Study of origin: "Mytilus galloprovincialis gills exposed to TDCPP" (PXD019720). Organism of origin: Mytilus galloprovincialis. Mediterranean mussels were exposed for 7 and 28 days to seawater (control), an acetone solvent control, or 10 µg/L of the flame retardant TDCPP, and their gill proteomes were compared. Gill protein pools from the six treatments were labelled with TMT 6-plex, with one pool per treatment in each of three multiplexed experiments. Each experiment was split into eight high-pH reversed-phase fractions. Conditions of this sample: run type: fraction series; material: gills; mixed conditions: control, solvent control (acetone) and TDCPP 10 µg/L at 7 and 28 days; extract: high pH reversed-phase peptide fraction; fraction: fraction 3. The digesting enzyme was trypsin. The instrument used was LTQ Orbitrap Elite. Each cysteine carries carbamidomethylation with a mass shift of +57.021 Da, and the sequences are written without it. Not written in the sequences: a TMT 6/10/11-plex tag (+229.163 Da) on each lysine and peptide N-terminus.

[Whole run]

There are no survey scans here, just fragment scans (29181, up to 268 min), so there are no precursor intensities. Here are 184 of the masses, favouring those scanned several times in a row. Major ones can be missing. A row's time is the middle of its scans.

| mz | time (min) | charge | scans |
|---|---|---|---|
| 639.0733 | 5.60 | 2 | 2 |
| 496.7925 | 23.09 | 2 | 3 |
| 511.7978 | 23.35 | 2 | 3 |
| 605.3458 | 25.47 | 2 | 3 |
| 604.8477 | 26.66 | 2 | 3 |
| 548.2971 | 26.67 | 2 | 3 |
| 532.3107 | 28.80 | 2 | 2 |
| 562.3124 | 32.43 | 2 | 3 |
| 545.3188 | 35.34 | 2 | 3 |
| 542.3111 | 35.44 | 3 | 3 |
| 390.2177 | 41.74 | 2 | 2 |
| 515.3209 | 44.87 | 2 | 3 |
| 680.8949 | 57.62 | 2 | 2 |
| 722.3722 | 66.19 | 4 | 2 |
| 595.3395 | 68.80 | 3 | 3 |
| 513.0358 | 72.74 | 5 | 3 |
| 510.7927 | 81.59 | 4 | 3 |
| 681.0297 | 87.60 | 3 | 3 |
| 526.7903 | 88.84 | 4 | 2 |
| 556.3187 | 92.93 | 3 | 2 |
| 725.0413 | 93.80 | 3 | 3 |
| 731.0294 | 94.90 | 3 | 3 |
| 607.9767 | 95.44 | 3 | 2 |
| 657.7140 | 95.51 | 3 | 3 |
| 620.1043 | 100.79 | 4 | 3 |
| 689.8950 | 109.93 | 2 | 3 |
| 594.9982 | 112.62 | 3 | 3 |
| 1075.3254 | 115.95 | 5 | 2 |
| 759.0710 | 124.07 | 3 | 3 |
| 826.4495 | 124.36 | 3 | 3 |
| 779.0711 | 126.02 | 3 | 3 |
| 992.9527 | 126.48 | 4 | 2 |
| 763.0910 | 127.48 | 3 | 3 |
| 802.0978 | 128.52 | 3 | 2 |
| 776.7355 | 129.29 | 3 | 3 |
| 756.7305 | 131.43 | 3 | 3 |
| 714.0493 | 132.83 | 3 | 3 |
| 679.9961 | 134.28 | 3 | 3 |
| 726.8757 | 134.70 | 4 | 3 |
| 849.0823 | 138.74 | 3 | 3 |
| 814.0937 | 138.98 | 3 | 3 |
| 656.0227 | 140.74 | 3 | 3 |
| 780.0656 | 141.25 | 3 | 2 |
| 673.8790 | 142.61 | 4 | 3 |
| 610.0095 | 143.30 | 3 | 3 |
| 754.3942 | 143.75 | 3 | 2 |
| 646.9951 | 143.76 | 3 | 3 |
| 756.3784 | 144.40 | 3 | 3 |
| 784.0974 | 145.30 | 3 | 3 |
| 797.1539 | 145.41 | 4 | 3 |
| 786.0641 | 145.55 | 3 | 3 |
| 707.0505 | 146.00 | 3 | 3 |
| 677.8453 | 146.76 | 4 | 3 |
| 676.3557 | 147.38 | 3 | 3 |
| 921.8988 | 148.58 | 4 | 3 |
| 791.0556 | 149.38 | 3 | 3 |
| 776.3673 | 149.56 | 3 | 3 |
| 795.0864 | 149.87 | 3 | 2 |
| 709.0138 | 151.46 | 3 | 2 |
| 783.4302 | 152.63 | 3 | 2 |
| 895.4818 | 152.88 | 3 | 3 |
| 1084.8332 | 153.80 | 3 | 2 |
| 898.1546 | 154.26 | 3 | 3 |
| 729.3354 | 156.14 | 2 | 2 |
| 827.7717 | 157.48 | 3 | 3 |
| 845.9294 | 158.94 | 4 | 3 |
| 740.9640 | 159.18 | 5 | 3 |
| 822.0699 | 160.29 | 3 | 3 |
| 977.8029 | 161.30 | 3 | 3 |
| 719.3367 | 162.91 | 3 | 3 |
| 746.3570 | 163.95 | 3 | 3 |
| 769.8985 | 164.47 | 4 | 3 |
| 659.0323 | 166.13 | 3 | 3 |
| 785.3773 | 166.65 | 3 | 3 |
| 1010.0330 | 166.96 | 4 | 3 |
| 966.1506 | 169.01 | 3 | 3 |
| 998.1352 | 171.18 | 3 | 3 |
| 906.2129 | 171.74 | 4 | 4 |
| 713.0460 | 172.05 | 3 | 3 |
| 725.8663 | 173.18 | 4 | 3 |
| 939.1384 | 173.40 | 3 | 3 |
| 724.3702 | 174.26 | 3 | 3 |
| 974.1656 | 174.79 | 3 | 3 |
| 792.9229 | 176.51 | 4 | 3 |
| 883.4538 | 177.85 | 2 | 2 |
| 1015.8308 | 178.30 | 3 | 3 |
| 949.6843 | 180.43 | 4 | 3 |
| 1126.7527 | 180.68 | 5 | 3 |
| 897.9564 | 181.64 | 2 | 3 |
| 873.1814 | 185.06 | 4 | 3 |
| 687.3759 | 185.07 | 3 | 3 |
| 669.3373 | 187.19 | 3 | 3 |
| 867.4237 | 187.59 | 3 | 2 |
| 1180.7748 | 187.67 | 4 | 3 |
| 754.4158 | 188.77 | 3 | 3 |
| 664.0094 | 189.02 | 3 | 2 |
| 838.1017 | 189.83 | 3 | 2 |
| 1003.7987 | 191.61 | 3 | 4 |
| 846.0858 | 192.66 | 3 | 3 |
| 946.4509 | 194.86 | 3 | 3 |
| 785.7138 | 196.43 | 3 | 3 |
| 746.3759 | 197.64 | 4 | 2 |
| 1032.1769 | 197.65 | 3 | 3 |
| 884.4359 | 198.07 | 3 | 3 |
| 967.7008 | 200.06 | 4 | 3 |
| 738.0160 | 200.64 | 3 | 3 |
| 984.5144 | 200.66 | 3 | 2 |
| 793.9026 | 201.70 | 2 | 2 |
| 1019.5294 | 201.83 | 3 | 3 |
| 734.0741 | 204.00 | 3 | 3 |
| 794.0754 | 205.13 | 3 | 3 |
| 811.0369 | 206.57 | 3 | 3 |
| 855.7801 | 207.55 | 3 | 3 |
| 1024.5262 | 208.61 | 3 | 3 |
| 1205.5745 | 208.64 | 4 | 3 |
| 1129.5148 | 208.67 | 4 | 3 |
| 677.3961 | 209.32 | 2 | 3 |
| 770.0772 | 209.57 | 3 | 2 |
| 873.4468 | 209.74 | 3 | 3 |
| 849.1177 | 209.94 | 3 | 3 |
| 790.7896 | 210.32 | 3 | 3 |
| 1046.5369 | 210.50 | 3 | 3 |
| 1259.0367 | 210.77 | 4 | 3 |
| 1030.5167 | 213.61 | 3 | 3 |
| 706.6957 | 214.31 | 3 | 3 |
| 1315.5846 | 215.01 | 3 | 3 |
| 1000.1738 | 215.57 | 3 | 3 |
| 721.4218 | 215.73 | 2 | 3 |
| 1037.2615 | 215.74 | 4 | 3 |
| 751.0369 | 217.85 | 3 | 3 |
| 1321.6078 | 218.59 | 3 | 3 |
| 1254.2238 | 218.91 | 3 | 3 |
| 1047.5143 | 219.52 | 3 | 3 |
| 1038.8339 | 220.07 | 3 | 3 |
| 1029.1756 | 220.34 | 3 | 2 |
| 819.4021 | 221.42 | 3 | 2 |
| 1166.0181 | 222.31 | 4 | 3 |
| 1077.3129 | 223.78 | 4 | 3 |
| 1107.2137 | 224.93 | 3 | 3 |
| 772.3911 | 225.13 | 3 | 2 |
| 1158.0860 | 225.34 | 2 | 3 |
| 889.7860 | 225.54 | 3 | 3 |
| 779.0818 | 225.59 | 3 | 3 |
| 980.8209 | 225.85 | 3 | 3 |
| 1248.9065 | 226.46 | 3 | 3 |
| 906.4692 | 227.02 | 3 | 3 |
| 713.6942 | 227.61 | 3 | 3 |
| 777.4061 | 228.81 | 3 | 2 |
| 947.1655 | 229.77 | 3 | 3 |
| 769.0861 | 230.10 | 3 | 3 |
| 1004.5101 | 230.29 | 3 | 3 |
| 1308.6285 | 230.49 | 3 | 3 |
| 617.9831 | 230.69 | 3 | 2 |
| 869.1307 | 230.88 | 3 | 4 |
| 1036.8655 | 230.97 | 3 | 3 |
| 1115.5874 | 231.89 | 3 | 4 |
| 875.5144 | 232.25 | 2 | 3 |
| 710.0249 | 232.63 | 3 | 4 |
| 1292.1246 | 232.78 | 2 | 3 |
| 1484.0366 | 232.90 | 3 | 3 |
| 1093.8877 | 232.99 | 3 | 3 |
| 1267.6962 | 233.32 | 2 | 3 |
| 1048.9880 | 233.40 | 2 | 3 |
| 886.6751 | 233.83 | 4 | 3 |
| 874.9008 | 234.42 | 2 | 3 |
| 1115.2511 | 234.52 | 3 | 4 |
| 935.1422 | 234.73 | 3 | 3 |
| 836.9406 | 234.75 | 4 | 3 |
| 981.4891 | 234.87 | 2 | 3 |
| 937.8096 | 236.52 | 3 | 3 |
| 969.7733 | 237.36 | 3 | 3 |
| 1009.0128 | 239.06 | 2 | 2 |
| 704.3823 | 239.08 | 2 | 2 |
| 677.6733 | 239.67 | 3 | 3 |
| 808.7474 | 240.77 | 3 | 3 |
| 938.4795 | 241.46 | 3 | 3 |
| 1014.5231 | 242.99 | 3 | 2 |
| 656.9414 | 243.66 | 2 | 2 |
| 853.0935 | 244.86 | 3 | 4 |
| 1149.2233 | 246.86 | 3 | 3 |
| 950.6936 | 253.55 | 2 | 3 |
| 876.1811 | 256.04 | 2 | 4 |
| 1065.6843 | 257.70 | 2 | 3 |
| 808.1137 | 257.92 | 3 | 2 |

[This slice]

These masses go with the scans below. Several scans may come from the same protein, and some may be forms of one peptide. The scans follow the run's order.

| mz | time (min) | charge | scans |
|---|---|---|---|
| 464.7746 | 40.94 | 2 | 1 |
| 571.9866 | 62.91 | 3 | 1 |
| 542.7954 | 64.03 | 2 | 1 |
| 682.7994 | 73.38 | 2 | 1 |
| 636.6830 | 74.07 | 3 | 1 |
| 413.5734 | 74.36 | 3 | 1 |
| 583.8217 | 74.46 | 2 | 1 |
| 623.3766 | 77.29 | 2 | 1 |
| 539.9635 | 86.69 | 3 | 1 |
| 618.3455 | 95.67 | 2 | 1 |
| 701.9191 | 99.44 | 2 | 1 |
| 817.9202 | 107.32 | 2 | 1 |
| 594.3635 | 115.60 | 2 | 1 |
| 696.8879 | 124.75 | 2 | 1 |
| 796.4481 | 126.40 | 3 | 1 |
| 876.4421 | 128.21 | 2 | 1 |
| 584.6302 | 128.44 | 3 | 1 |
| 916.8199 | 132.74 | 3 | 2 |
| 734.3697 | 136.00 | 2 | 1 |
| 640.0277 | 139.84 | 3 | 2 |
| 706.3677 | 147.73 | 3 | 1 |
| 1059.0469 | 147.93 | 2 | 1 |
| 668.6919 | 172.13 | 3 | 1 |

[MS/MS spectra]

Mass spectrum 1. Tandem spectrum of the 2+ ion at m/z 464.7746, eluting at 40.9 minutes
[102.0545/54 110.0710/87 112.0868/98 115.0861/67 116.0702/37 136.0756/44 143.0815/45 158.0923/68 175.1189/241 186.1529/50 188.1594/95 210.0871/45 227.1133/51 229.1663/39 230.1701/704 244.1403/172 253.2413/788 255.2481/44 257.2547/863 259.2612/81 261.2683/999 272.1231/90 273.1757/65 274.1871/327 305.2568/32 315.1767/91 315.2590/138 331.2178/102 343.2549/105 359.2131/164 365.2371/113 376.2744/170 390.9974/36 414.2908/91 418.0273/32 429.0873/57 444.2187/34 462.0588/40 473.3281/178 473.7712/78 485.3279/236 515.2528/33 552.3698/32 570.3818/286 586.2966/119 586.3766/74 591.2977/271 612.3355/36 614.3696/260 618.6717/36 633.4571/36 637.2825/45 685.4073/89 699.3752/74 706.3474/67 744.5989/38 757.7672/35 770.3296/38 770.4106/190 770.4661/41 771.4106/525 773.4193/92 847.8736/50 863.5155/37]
Fragment assignments: Imm-E at 102.0545 | Imm-R-NH3 at 112.0868 | y1-NH3+ at 158.0923 | y1+ at 175.1189 | y2-NH3+ at 227.1133 | tag ion at 230.1701 | y2+ at 244.1403 | y3+ at 315.1767 | a1+ at 315.2590 | b1+ at 343.2549 | b2+ at 414.2908 | y4+ at 444.2187 | b3+ at 485.3279 | y5+ at 515.2528 | y6+ at 586.2966 | a4+ at 586.3766 | b4+ at 614.3696 | b5+ at 685.4073
Proposed peptides:
* IAAEAS[-18.0106]R, 90%

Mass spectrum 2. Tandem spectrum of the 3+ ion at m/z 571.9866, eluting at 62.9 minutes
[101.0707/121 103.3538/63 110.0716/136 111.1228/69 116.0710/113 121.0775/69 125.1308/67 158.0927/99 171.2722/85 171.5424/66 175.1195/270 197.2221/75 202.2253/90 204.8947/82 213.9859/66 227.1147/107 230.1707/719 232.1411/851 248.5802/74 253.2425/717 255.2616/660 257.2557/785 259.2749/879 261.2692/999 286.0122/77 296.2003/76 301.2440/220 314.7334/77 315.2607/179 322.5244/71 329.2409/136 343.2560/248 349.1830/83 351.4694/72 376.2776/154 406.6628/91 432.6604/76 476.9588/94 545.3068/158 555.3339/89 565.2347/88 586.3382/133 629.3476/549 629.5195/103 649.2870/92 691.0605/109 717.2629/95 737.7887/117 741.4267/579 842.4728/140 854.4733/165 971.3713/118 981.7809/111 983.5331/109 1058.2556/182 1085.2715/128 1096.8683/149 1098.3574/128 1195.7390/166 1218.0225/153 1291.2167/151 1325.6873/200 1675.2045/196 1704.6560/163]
Fragment assignments: Imm-Q at 101.0707 | y1-NH3+ at 158.0927 | y1+ at 175.1195 | tag ion at 230.1707 | y2+ at 232.1411 | int. PVV at 296.2003 | a1+ at 301.2440 | b1+ at 329.2409 | y5+ at 545.3068 | b4+ at 629.3476 | y7+ at 741.4267 | y8+ at 842.4728 | b6-H2O+ at 854.4733
Proposed peptides:
* VQGDSRTPVVVDGR, 99%

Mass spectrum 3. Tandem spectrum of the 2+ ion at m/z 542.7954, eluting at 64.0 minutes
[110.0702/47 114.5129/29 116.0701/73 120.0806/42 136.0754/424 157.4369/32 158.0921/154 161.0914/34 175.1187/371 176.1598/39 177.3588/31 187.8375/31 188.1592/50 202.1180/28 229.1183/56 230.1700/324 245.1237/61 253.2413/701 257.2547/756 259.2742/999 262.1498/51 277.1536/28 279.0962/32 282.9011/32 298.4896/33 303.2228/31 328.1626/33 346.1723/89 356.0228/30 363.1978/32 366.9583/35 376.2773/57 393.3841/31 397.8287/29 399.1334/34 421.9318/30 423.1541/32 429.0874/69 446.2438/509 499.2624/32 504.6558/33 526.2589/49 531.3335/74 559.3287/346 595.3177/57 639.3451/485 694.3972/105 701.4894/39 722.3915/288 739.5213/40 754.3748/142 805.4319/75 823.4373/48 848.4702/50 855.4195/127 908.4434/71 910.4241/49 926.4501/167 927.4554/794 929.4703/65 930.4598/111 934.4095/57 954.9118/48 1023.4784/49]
Fragment assignments: Imm-Y at 136.0754 | y1-NH3+ at 158.0921 | y1+ at 175.1187 | tag ion at 230.1700 | y2-NH3+ at 245.1237 | y2+ at 262.1498 | a1+ at 303.2228 | y3-NH3+ at 346.1723 | y3+ at 363.1978 | b2+ at 446.2438 | y4+ at 526.2589 | a3+ at 531.3335 | b3+ at 559.3287 | y5+ at 639.3451 | a4+ at 694.3972 | b4+ at 722.3915 | y6+ at 754.3748 | b5-H2O+ at 805.4319 | b5+ at 823.4373
Proposed peptides:
* TDLYTSR, 99%

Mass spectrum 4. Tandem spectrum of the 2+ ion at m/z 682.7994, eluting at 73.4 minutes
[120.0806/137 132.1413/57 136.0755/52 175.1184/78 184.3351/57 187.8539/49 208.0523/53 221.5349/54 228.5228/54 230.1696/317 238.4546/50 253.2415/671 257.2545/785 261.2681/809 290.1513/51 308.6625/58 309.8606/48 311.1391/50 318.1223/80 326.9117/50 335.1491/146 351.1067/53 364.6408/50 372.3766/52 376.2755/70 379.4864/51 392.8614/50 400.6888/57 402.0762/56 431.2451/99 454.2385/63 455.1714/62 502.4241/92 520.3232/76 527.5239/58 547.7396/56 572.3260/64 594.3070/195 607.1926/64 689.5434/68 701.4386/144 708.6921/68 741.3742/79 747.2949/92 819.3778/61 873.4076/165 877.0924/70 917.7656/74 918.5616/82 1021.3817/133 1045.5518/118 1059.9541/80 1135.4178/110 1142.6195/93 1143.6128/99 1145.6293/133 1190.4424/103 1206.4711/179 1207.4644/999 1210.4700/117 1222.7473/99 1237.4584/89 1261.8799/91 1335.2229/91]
Fragment assignments: Imm-F at 120.0806 | Imm-Y at 136.0755 | y1+ at 175.1184 | tag ion at 230.1696 | y2-NH3+ at 318.1223 | y2+ at 335.1491 | b2+ at 431.2451 | b3+ at 594.3070 | y4-NH3+ at 607.1926 | b4+ at 741.3742 | y7+ at 1021.3817
Proposed peptides:
* NSYFCECR, 90%

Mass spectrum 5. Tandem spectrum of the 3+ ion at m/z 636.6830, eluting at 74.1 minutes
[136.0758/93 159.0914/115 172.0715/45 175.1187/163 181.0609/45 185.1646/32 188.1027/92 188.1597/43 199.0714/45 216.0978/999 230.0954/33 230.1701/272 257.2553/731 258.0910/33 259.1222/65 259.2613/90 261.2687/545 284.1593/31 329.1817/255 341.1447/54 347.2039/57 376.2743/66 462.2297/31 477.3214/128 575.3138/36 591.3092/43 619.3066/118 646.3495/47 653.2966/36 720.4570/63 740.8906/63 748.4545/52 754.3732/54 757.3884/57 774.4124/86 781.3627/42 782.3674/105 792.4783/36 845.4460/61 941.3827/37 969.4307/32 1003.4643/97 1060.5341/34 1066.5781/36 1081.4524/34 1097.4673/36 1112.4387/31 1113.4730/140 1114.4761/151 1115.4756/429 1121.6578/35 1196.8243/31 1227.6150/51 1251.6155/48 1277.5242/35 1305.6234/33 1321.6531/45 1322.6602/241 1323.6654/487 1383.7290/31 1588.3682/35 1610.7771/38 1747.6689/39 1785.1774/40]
Fragment assignments: y1+ at 175.1187 | tag ion at 230.1701 | y3+ at 347.2039 | y4+ at 462.2297 | y5+ at 575.3138 | y6+ at 646.3495 | y7-NH3+ at 757.3884 | y7+ at 774.4124 | y8+ at 845.4460 | y10+ at 1060.5341
Proposed peptides:
* FRGGVTNTAQAIDTAR selected as M+1, 90%

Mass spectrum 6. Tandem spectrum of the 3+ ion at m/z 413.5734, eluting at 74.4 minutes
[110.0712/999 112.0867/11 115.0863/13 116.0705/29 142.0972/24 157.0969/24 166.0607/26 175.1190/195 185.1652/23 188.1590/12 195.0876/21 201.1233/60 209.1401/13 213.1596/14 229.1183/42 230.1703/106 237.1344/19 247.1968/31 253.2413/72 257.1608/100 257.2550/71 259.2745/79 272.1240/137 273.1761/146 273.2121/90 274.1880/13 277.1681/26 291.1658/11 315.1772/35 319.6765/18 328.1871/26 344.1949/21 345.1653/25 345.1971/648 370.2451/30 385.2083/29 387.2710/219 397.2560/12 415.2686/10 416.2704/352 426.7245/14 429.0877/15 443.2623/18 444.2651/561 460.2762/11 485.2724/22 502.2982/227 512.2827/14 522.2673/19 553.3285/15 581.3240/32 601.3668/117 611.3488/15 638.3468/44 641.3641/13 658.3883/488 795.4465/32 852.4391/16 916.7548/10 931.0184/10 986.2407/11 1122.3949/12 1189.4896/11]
Fragment assignments: Imm-H at 110.0712 | Imm-R-NH3 at 112.0867 | int. GV at 157.0969 | y1+ at 175.1190 | int. LV-CO at 185.1652 | int. HG at 195.0876 | int. DL-CO at 201.1233 | int. VH-CO at 209.1401 | int. LV at 213.1596 | int. DL at 229.1183 | tag ion at 230.1703 | int. VH at 237.1344 | y2-NH3+ at 257.1608 | int. GVD at 272.1240 | y2+ at 274.1880 | b3++ at 291.1658 | b4++ at 319.6765 | int. VDL at 328.1871 | b1+ at 345.1971 | y3-NH3+ at 370.2451 | int. GVDL at 385.2083 | y3+ at 387.2710 | a2+ at 416.2704 | b6++ at 426.7245 | b2+ at 444.2651 | y4-NH3+ at 485.2724 | y4+ at 502.2982 | a3+ at 553.3285 | b3+ at 581.3240 | y5+ at 601.3668 | b4+ at 638.3468 | y6-NH3+ at 641.3641 | y6+ at 658.3883 | y7+ at 795.4465 | b6+ at 852.4391
Proposed peptides:
* DVHGVDLVR, 99%

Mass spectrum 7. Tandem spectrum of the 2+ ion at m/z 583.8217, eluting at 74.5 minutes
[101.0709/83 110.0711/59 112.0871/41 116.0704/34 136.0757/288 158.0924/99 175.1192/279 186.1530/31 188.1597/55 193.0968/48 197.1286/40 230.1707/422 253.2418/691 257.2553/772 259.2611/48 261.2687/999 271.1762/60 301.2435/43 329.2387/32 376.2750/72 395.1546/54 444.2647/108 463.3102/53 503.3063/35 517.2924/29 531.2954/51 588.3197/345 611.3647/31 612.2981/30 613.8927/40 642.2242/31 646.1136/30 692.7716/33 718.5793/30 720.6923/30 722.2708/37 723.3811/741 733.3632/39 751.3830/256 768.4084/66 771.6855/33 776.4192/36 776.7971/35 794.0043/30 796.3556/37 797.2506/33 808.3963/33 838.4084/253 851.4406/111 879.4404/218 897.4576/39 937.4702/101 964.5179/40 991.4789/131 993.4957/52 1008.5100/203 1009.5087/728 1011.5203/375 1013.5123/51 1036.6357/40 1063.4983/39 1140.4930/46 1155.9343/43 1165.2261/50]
Fragment assignments: Imm-Q at 101.0709 | Imm-R-NH3 at 112.0871 | Imm-Y at 136.0757 | y1-NH3+ at 158.0924 | y1+ at 175.1192 | tag ion at 230.1707 | y2-NH3+ at 271.1762 | a1+ at 301.2435 | b1+ at 329.2387 | b2+ at 444.2647 | a3+ at 503.3063 | b3+ at 531.2954 | b4+ at 588.3197 | y6+ at 723.3811 | b5+ at 751.3830 | y7+ at 838.4084 | b6+ at 879.4404
Proposed peptides:
* VDSGYQIR, 99%

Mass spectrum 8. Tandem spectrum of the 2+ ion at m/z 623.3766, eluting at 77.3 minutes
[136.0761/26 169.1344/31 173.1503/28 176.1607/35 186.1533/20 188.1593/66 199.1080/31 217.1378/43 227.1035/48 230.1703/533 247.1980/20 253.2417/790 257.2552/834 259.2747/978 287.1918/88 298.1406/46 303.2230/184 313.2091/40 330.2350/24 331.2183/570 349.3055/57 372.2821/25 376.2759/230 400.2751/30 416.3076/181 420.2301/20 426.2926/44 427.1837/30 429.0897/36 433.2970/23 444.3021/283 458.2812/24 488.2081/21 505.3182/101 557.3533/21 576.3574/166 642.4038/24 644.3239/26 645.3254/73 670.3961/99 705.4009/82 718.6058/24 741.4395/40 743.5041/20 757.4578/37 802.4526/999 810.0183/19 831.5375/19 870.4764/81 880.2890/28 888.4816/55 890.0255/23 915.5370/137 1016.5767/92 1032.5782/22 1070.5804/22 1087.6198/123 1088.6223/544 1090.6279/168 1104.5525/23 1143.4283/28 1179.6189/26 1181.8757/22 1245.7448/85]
Fragment assignments: tag ion at 230.1703 | int. PEA at 298.1406 | a1+ at 303.2230 | b1+ at 331.2183 | y1+ at 376.2759 | a2+ at 416.3076 | b2-H2O+ at 426.2926 | int. PEAE at 427.1837 | b2+ at 444.3021 | y2+ at 505.3182 | y3+ at 576.3574 | a4+ at 642.4038 | b4+ at 670.3961 | y4+ at 705.4009 | b5+ at 741.4395 | y5+ at 802.4526 | b6+ at 870.4764 | y6+ at 915.5370 | precursor+ at 1245.7448
Proposed peptides:
* TIPEAEK, 99%

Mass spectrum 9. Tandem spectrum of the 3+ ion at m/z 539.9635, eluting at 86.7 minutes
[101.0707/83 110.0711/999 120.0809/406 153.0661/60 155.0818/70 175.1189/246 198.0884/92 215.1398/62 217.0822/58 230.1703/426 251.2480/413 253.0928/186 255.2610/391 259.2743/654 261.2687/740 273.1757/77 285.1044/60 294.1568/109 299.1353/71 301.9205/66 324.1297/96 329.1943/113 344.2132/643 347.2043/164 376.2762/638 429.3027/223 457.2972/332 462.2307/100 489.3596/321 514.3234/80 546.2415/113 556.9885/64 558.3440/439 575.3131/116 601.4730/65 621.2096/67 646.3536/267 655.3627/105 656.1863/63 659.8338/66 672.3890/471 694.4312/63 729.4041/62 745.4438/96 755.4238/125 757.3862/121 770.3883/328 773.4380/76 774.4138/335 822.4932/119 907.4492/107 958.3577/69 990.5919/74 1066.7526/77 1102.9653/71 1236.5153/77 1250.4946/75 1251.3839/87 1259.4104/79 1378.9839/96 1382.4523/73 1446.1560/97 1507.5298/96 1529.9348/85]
Fragment assignments: Imm-Q at 101.0707 | y1+ at 175.1189 | tag ion at 230.1703 | y3-H2O+ at 329.1943 | b2+ at 344.2132 | y3+ at 347.2043 | a3+ at 429.3027 | b3+ at 457.2972 | y4+ at 462.2307 | b4+ at 558.3440 | y5+ at 575.3131 | y6+ at 646.3536 | b5-NH3+ at 655.3627 | b5+ at 672.3890 | a6+ at 745.4438 | b6-H2O+ at 755.4238 | y7-NH3+ at 757.3862 | b6+ at 773.4380 | y7+ at 774.4138
Proposed peptides:
* GGITNTAQAIDTAR, 99%

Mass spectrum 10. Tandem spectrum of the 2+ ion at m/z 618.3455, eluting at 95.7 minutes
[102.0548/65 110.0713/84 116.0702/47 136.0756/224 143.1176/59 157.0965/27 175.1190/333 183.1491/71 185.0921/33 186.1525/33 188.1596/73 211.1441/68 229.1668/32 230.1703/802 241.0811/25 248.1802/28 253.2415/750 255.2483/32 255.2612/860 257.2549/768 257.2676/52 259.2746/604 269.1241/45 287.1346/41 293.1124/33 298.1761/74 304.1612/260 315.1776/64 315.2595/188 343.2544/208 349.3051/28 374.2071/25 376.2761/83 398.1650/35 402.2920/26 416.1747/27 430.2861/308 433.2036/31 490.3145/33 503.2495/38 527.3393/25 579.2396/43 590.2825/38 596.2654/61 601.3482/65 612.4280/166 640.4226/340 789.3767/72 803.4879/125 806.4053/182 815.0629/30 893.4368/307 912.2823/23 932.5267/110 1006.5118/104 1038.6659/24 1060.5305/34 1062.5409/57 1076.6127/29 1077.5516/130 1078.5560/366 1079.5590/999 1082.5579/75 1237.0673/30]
Fragment assignments: Imm-E at 102.0548 | Imm-Y at 136.0756 | y1+ at 175.1190 | tag ion at 230.1703 | y2-NH3+ at 287.1346 | int. SPI at 298.1761 | y2+ at 304.1612 | a1+ at 315.2595 | b1+ at 343.2544 | int. PIY at 374.2071 | a2+ at 402.2920 | y3-NH3+ at 416.1747 | b2+ at 430.2861 | y3+ at 433.2036 | int. PIYE at 503.2495 | b3+ at 527.3393 | y4-NH3+ at 579.2396 | y4+ at 596.2654 | a4+ at 612.4280 | b4+ at 640.4226 | y6-NH3+ at 789.3767 | b5+ at 803.4879 | y6+ at 806.4053 | y7+ at 893.4368 | b6+ at 932.5267
Proposed peptides:
* ISPIYEER, 99%

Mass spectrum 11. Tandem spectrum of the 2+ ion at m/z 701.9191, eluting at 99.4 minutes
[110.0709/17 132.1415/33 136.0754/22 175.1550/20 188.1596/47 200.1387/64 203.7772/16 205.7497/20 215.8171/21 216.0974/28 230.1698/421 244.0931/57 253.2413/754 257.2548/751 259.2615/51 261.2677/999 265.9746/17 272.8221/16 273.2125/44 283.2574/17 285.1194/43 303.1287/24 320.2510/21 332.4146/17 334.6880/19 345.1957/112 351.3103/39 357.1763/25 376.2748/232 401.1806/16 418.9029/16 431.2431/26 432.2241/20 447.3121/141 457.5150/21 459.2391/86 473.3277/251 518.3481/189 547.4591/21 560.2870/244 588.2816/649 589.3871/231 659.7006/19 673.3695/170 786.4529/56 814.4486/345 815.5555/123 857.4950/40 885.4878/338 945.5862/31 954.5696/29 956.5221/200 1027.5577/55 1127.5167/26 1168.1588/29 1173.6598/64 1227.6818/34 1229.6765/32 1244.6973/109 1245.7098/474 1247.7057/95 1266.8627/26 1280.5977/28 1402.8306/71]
Fragment assignments: tag ion at 230.1698 | b1+ at 345.1957 | int. NEI at 357.1763 | y1+ at 376.2748 | a2+ at 431.2431 | y2+ at 447.3121 | b2+ at 459.2391 | y3+ at 518.3481 | a3+ at 560.2870 | b3+ at 588.2816 | y4+ at 589.3871 | a5+ at 786.4529 | b5+ at 814.4486 | y6+ at 815.5555 | a6+ at 857.4950 | b6+ at 885.4878 | b7+ at 956.5221 | b8+ at 1027.5577 | precursor+ at 1402.8306
Proposed peptides:
* DNEIIAAAK, 99%

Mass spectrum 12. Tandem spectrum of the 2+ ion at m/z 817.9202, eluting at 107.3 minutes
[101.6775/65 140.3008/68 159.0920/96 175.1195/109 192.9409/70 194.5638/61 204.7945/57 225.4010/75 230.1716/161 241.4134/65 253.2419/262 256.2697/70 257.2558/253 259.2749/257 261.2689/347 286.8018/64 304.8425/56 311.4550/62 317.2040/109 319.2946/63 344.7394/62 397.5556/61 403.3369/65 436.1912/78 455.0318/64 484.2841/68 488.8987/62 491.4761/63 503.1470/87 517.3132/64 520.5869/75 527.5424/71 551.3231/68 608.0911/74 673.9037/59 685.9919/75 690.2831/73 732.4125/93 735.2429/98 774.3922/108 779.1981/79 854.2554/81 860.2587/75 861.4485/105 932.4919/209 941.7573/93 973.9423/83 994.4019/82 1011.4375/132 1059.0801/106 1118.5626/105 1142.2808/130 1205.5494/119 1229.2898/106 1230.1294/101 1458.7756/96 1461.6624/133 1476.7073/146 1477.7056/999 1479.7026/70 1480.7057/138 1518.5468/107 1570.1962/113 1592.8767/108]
Fragment assignments: Imm-W at 159.0920 | y1+ at 175.1195 | tag ion at 230.1716 | b1+ at 317.2040 | b3+ at 517.3132 | b5+ at 732.4125 | y7+ at 774.3922 | b6+ at 861.4485 | b7+ at 932.4919 | b8+ at 1118.5626 | y11+ at 1205.5494
Proposed peptides:
* SLSTNEAWAAAER, 99%

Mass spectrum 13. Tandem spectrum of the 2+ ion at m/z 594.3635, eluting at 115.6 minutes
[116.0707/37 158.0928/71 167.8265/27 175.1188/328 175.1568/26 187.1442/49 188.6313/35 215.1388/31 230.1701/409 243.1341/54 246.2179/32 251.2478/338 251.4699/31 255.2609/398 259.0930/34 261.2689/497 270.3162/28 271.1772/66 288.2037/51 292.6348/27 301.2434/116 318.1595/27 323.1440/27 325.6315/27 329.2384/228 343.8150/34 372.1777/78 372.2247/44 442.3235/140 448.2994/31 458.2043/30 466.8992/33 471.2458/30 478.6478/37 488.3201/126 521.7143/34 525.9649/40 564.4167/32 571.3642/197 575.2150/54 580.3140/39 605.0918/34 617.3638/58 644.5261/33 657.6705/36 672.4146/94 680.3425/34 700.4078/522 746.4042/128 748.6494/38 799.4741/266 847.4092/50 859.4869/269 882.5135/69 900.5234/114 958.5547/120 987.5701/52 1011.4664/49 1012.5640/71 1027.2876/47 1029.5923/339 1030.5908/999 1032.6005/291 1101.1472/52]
Fragment assignments: y1-NH3+ at 158.0928 | y1+ at 175.1188 | tag ion at 230.1701 | y2-NH3+ at 271.1772 | y2+ at 288.2037 | a1+ at 301.2434 | b1+ at 329.2384 | int. IEE at 372.1777 | y3-NH3+ at 372.2247 | b2+ at 442.3235 | int. IEEV at 471.2458 | y4+ at 488.3201 | b3+ at 571.3642 | y5+ at 617.3638 | a4+ at 672.4146 | b4+ at 700.4078 | y6+ at 746.4042 | b5+ at 799.4741 | y7+ at 859.4869 | b6-H2O+ at 882.5135 | b6+ at 900.5234
Proposed peptides:
* VIEEVTLR, 99%

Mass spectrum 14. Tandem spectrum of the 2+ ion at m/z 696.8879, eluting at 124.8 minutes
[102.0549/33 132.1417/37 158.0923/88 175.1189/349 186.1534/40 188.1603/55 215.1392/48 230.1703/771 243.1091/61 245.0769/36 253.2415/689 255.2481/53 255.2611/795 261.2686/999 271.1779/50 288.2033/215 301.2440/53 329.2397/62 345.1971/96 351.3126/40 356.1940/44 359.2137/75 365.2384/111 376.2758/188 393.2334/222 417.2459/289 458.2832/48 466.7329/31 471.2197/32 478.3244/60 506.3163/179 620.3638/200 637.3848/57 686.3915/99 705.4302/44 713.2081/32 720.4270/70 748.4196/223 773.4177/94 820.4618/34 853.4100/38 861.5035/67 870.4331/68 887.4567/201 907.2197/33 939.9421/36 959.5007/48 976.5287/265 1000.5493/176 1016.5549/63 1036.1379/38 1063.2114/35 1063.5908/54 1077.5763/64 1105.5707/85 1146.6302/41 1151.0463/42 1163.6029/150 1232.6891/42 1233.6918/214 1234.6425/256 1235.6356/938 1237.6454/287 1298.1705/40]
Fragment assignments: Imm-E at 102.0549 | y1-NH3+ at 158.0923 | y1+ at 175.1189 | tag ion at 230.1703 | y2-NH3+ at 271.1779 | y2+ at 288.2033 | int. INQ at 356.1940 | a1+ at 365.2384 | b1+ at 393.2334 | y3+ at 417.2459 | int. NQLD at 471.2197 | a2+ at 478.3244 | b2+ at 506.3163 | b3+ at 620.3638 | a4+ at 720.4270 | b4+ at 748.4196 | y6+ at 773.4177 | b5+ at 861.5035 | y7-NH3+ at 870.4331 | y7+ at 887.4567 | b6-NH3+ at 959.5007 | b6+ at 976.5287 | y8+ at 1000.5493 | a7+ at 1077.5763 | b7+ at 1105.5707
Proposed peptides:
* YINQLDELR, 99%

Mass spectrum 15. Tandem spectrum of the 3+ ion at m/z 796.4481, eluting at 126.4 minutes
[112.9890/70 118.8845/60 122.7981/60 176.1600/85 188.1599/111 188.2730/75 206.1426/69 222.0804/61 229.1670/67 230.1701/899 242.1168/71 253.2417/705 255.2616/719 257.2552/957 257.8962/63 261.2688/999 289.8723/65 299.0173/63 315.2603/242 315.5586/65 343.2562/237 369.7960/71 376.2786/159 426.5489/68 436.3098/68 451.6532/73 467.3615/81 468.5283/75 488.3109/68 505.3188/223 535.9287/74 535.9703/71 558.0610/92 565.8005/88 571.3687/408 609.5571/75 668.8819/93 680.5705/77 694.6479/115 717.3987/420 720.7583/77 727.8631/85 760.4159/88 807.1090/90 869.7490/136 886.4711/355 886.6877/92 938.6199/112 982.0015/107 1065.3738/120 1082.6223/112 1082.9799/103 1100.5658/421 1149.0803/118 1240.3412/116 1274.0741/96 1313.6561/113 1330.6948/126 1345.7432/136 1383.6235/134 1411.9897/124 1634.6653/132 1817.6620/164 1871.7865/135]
Fragment assignments: tag ion at 230.1701 | a1+ at 315.2603 | b1+ at 343.2562 | y1+ at 376.2786 | y2+ at 505.3188 | b3+ at 571.3687 | y4+ at 717.3987 | b6+ at 886.4711 | b8+ at 1100.5658 | b10+ at 1313.6561
Proposed peptides:
* ILDAEDVDVNKPDEK, 99%

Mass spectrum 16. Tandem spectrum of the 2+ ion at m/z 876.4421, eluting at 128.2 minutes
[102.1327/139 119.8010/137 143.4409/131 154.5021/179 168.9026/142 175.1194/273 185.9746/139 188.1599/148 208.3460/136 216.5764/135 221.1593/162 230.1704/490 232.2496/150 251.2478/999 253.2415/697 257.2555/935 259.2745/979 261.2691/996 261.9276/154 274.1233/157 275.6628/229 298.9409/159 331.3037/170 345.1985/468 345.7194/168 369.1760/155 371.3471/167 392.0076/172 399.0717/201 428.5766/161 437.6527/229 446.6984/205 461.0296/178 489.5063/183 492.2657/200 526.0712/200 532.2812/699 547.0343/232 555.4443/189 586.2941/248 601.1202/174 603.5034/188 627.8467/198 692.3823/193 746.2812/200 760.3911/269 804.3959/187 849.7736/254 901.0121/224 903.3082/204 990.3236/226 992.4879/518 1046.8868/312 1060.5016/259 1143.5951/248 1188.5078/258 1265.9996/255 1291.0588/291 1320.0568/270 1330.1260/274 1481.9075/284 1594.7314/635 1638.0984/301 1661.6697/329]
Fragment assignments: y1+ at 175.1194 | tag ion at 230.1704 | b1+ at 345.1985 | b2+ at 492.2657 | y5+ at 532.2812 | b4+ at 692.3823 | y7+ at 760.3911 | b7+ at 992.4879 | y10+ at 1060.5016
Proposed peptides:
* DFLSNADIDSGNVR, 90%

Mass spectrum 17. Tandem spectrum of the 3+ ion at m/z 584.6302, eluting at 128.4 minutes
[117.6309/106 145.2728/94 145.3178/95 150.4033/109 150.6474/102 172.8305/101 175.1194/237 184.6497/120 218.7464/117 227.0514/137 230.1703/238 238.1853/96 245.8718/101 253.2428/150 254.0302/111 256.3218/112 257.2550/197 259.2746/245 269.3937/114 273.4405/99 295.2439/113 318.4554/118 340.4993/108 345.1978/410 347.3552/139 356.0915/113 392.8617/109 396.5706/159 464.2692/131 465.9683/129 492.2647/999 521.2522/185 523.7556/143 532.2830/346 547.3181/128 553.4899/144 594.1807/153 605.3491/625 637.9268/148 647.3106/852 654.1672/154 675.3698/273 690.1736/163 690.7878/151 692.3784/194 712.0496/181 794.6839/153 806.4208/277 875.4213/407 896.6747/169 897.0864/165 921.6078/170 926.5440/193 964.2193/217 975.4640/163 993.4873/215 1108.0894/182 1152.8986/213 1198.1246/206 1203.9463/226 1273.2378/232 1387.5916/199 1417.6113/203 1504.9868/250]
The same neutral mass as scan 16, in a different charge state and at about the same time. Shared peaks include that scan's b1+, b2+, b4+, y1+ and y5+.
Fragment assignments: y1+ at 175.1194 | tag ion at 230.1703 | b1+ at 345.1978 | a2+ at 464.2692 | b2+ at 492.2647 | y5+ at 532.2830 | b3+ at 605.3491 | y6+ at 647.3106 | b4+ at 692.3784 | b5+ at 806.4208 | y8+ at 875.4213 | b7-NH3+ at 975.4640
Proposed peptides:
* DFLSNADIDSGNVR, 99%

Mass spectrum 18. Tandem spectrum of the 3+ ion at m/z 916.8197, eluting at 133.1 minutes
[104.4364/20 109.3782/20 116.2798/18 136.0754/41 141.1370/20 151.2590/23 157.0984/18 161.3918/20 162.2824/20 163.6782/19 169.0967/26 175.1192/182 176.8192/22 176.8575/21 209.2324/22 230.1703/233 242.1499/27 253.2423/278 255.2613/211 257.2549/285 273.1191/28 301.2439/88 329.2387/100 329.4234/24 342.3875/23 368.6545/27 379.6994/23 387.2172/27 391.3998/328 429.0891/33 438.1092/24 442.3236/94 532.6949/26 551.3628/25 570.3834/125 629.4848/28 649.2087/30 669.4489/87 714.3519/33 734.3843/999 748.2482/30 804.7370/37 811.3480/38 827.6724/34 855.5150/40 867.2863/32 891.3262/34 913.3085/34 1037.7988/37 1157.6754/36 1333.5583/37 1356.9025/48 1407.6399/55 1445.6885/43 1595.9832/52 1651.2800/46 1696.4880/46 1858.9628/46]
Fragment assignments: Imm-Y at 136.0754 | int. VG at 157.0984 | int. PA at 169.0967 | y1+ at 175.1192 | tag ion at 230.1703 | int. LQ at 242.1499 | y2-NH3+ at 273.1191 | a1+ at 301.2439 | b1+ at 329.2387 | b2+ at 442.3236 | b3+ at 570.3834 | b4+ at 669.4489 | y6+ at 734.3843 | b6+ at 855.5150 | y12+ at 1407.6399
Proposed peptides:
* VLQVGEKEVENSEDPAYIDR, 90%

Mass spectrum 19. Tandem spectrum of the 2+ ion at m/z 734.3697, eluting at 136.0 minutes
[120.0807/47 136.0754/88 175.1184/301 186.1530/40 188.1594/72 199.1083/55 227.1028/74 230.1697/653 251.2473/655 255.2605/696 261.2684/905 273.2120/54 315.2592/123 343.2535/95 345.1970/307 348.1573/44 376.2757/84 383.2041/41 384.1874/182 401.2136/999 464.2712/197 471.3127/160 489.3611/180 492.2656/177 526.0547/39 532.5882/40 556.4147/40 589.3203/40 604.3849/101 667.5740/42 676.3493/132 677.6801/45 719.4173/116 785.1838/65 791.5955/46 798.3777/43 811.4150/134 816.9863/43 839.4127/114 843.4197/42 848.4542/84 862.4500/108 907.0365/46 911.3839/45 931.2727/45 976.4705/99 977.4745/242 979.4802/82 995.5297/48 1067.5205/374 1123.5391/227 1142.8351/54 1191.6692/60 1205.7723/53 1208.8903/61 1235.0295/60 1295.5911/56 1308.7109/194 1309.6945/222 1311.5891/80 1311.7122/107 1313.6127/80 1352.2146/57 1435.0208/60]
Fragment assignments: Imm-F at 120.0807 | Imm-Y at 136.0754 | y1+ at 175.1184 | tag ion at 230.1697 | b1+ at 345.1970 | int. PSY at 348.1573 | y3-H2O+ at 383.2041 | y3-NH3+ at 384.1874 | y3+ at 401.2136 | a2+ at 464.2712 | b2+ at 492.2656 | b3+ at 589.3203 | b4+ at 676.3493 | a5+ at 811.4150 | b5+ at 839.4127 | y8+ at 976.4705 | b7+ at 1067.5205 | y9+ at 1123.5391
Proposed peptides:
* DFPSYLDPER, 99%

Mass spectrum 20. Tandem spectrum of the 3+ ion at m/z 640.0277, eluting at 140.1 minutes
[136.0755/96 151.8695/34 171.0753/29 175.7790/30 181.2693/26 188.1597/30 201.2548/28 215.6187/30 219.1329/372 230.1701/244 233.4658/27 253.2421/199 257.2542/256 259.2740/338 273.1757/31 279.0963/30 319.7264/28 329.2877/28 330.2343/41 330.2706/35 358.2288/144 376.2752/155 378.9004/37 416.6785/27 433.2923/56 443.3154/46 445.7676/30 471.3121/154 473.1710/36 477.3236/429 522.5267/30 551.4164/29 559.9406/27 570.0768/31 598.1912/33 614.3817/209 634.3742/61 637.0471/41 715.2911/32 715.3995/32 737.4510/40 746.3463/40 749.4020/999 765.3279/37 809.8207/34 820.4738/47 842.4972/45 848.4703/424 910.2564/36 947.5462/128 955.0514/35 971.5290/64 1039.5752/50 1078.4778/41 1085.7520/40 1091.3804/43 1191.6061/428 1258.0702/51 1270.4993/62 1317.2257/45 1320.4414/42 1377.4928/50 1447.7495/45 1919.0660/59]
Fragment assignments: Imm-Y at 136.0755 | tag ion at 230.1701 | int. YD at 279.0963 | a1+ at 330.2343 | b1+ at 358.2288 | y1+ at 376.2752 | a2+ at 443.3154 | b2+ at 471.3121 | y2+ at 477.3236 | y3+ at 614.3817 | b3+ at 634.3742 | b4+ at 749.4020 | a5+ at 820.4738 | y5+ at 842.4972 | b5+ at 848.4703 | b6+ at 947.5462 | y6+ at 971.5290 | b8+ at 1191.6061 | y10+ at 1447.7495
Proposed peptides:
* QIYDVVEDLHTK, 99%

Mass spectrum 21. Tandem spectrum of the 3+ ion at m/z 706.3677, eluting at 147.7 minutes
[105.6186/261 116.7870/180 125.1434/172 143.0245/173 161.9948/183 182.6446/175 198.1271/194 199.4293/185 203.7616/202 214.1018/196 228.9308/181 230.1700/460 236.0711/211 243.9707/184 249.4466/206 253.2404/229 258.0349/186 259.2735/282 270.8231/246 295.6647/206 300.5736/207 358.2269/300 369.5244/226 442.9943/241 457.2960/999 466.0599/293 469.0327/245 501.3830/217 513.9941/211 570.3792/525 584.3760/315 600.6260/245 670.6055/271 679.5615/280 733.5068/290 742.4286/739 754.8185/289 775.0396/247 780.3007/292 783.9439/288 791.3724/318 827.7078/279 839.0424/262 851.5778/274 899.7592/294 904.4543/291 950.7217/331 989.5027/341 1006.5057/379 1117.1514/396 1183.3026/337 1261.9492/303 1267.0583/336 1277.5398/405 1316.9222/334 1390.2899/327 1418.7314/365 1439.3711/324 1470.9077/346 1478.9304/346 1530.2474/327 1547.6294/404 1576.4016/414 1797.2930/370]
Fragment assignments: tag ion at 230.1700 | b1+ at 358.2269 | b2+ at 457.2960 | b3+ at 570.3792 | b5+ at 742.4286 | y6+ at 791.3724 | y7+ at 904.4543
Proposed peptides:
* QVIGDQNQTIQDLMER, 90%

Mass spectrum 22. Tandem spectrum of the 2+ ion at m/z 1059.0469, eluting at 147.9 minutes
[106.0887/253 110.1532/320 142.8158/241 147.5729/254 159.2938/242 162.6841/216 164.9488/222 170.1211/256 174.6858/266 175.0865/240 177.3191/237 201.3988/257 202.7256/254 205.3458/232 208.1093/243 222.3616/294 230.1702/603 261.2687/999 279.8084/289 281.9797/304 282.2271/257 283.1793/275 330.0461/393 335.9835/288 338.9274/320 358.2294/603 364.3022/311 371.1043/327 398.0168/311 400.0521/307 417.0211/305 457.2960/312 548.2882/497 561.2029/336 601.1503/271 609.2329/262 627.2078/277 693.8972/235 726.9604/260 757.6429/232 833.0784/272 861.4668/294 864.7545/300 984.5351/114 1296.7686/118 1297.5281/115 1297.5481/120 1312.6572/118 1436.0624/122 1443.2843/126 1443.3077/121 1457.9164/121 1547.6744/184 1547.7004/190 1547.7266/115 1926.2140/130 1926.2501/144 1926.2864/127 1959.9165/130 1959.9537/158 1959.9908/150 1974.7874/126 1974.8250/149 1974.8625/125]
Fragment assignments: tag ion at 230.1702 | b1+ at 358.2294 | b2+ at 457.2960 | y4+ at 548.2882 | b7+ at 984.5351 | y13+ at 1547.7004
Proposed peptides:
* QVIGDQNQTIQDLMER, 90%

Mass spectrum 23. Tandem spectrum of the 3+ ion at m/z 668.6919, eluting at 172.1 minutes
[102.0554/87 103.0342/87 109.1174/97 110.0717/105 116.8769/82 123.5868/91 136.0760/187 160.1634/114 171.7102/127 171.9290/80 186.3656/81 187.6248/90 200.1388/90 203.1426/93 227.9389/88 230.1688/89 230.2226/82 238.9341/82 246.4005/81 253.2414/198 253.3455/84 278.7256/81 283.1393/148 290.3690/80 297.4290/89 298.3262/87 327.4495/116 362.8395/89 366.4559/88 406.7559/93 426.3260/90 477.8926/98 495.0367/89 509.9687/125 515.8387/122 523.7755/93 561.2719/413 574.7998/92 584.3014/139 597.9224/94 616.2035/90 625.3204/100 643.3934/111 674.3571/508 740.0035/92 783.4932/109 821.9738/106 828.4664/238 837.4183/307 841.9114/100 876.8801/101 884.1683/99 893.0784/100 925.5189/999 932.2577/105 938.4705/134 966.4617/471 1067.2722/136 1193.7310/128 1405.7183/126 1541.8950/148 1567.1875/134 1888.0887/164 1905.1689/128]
Fragment assignments: Imm-E at 102.0554 | Imm-Y at 136.0760 | tag ion at 230.1688 | int. PGQ at 283.1393 | b3+ at 561.2719 | y6+ at 643.3934 | b4+ at 674.3571 | y8+ at 828.4664 | b5+ at 837.4183 | y9+ at 925.5189 | a6+ at 938.4705 | b6+ at 966.4617
Proposed peptides:
* ESDLYELPGQLGNALR, 90%

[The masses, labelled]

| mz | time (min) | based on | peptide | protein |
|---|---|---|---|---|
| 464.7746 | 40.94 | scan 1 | IAAEAS[-18.0106]R | H2B |
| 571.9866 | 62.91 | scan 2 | VQGDSRTPVVVDGR | Collagen, type VI, alpha (A0A8B6H779) |
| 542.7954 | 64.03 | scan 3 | TDLYTSR | Collagen, type VI, alpha (A0A8B6H779) |
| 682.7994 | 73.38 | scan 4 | NSYFCECR | Collagen, type VI, alpha (A0A8B6H779) |
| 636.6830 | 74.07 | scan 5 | FRGGVTNTAQAIDTAR selected as M+1 | a variant or close relative of Collagen, type VI, alpha (A0A8B6H779) |
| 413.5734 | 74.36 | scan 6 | DVHGVDLVR | Spectrin beta (A0A8B6F9T9) |
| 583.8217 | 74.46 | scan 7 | VDSGYQIR | Vinculin (A0A8B6BJ49) |
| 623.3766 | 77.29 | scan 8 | TIPEAEK | Collagen, type VI, alpha (A0A8B6H779) |
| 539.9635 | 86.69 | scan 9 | GGITNTAQAIDTAR | Collagen, type VI, alpha (A0A8B6H779) |
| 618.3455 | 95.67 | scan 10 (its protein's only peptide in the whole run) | ISPIYEER | alpha-L-fucosidase (A0A8B6GG04) (rests on one peptide) |
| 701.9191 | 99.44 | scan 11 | DNEIIAAAK | Vinculin (A0A8B6BJ49) |
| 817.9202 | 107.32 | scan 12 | SLSTNEAWAAAER | Collagen, type VI, alpha (A0A8B6H779) |
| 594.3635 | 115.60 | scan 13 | VIEEVTLR | Spectrin beta (A0A8B6F9T9) |
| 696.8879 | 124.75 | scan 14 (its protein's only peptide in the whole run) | YINQLDELR | CCDC113/CCDC96 coiled-coil domain-containing protein (A0A8B6D3W8) (rests on one peptide) |
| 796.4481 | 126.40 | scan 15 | ILDAEDVDVNKPDEK | Spectrin beta (A0A8B6F9T9) |
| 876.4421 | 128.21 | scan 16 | DFLSNADIDSGNVR | Collagen, type VI, alpha (A0A8B6H779) |
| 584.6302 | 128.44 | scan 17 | DFLSNADIDSGNVR | Collagen, type VI, alpha (A0A8B6H779) |
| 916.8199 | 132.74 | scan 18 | VLQVGEKEVENSEDPAYIDR | Vinculin (A0A8B6BJ49) |
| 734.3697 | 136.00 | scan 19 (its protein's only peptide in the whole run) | DFPSYLDPER | Uncharacterized protein (A0A8B6G582) (rests on one peptide) |
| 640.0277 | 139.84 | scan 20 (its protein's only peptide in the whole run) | QIYDVVEDLHTK | EF-hand domain-containing protein (A0A8B6DN95) (rests on one peptide) |
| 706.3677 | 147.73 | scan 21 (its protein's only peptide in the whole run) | QVIGDQNQTIQDLMER | Coronin-1B/1C/6 (A0A8B6EMU2) (rests on one peptide) |
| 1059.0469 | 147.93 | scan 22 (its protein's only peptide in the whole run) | QVIGDQNQTIQDLMER | Coronin-1B/1C/6 (A0A8B6EMU2) (rests on one peptide) |
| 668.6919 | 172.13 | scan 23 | ESDLYELPGQLGNALR | Collagen, type VI, alpha (A0A8B6H779) |

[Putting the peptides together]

- Scans 2, 3, 4, 5, 8, 9, 12, 16, 17 and 23: 9 peptides of Collagen, type VI, alpha (MGAL_10B022863, A0A8B6H779) or of its close relatives.
- Scans 6, 13 and 15: 3 peptides of Spectrin beta (MGAL_10B018928, A0A8B6F9T9). These scans cover residues 267-281, 2041-2049 and 2196-2203 of its 2377 residues.
- Scans 7, 11 and 18: 3 peptides of Vinculin (MGAL_10B058989, A0A8B6BJ49). These scans cover residues 656-675, 808-816 and 953-960 of its 972 residues.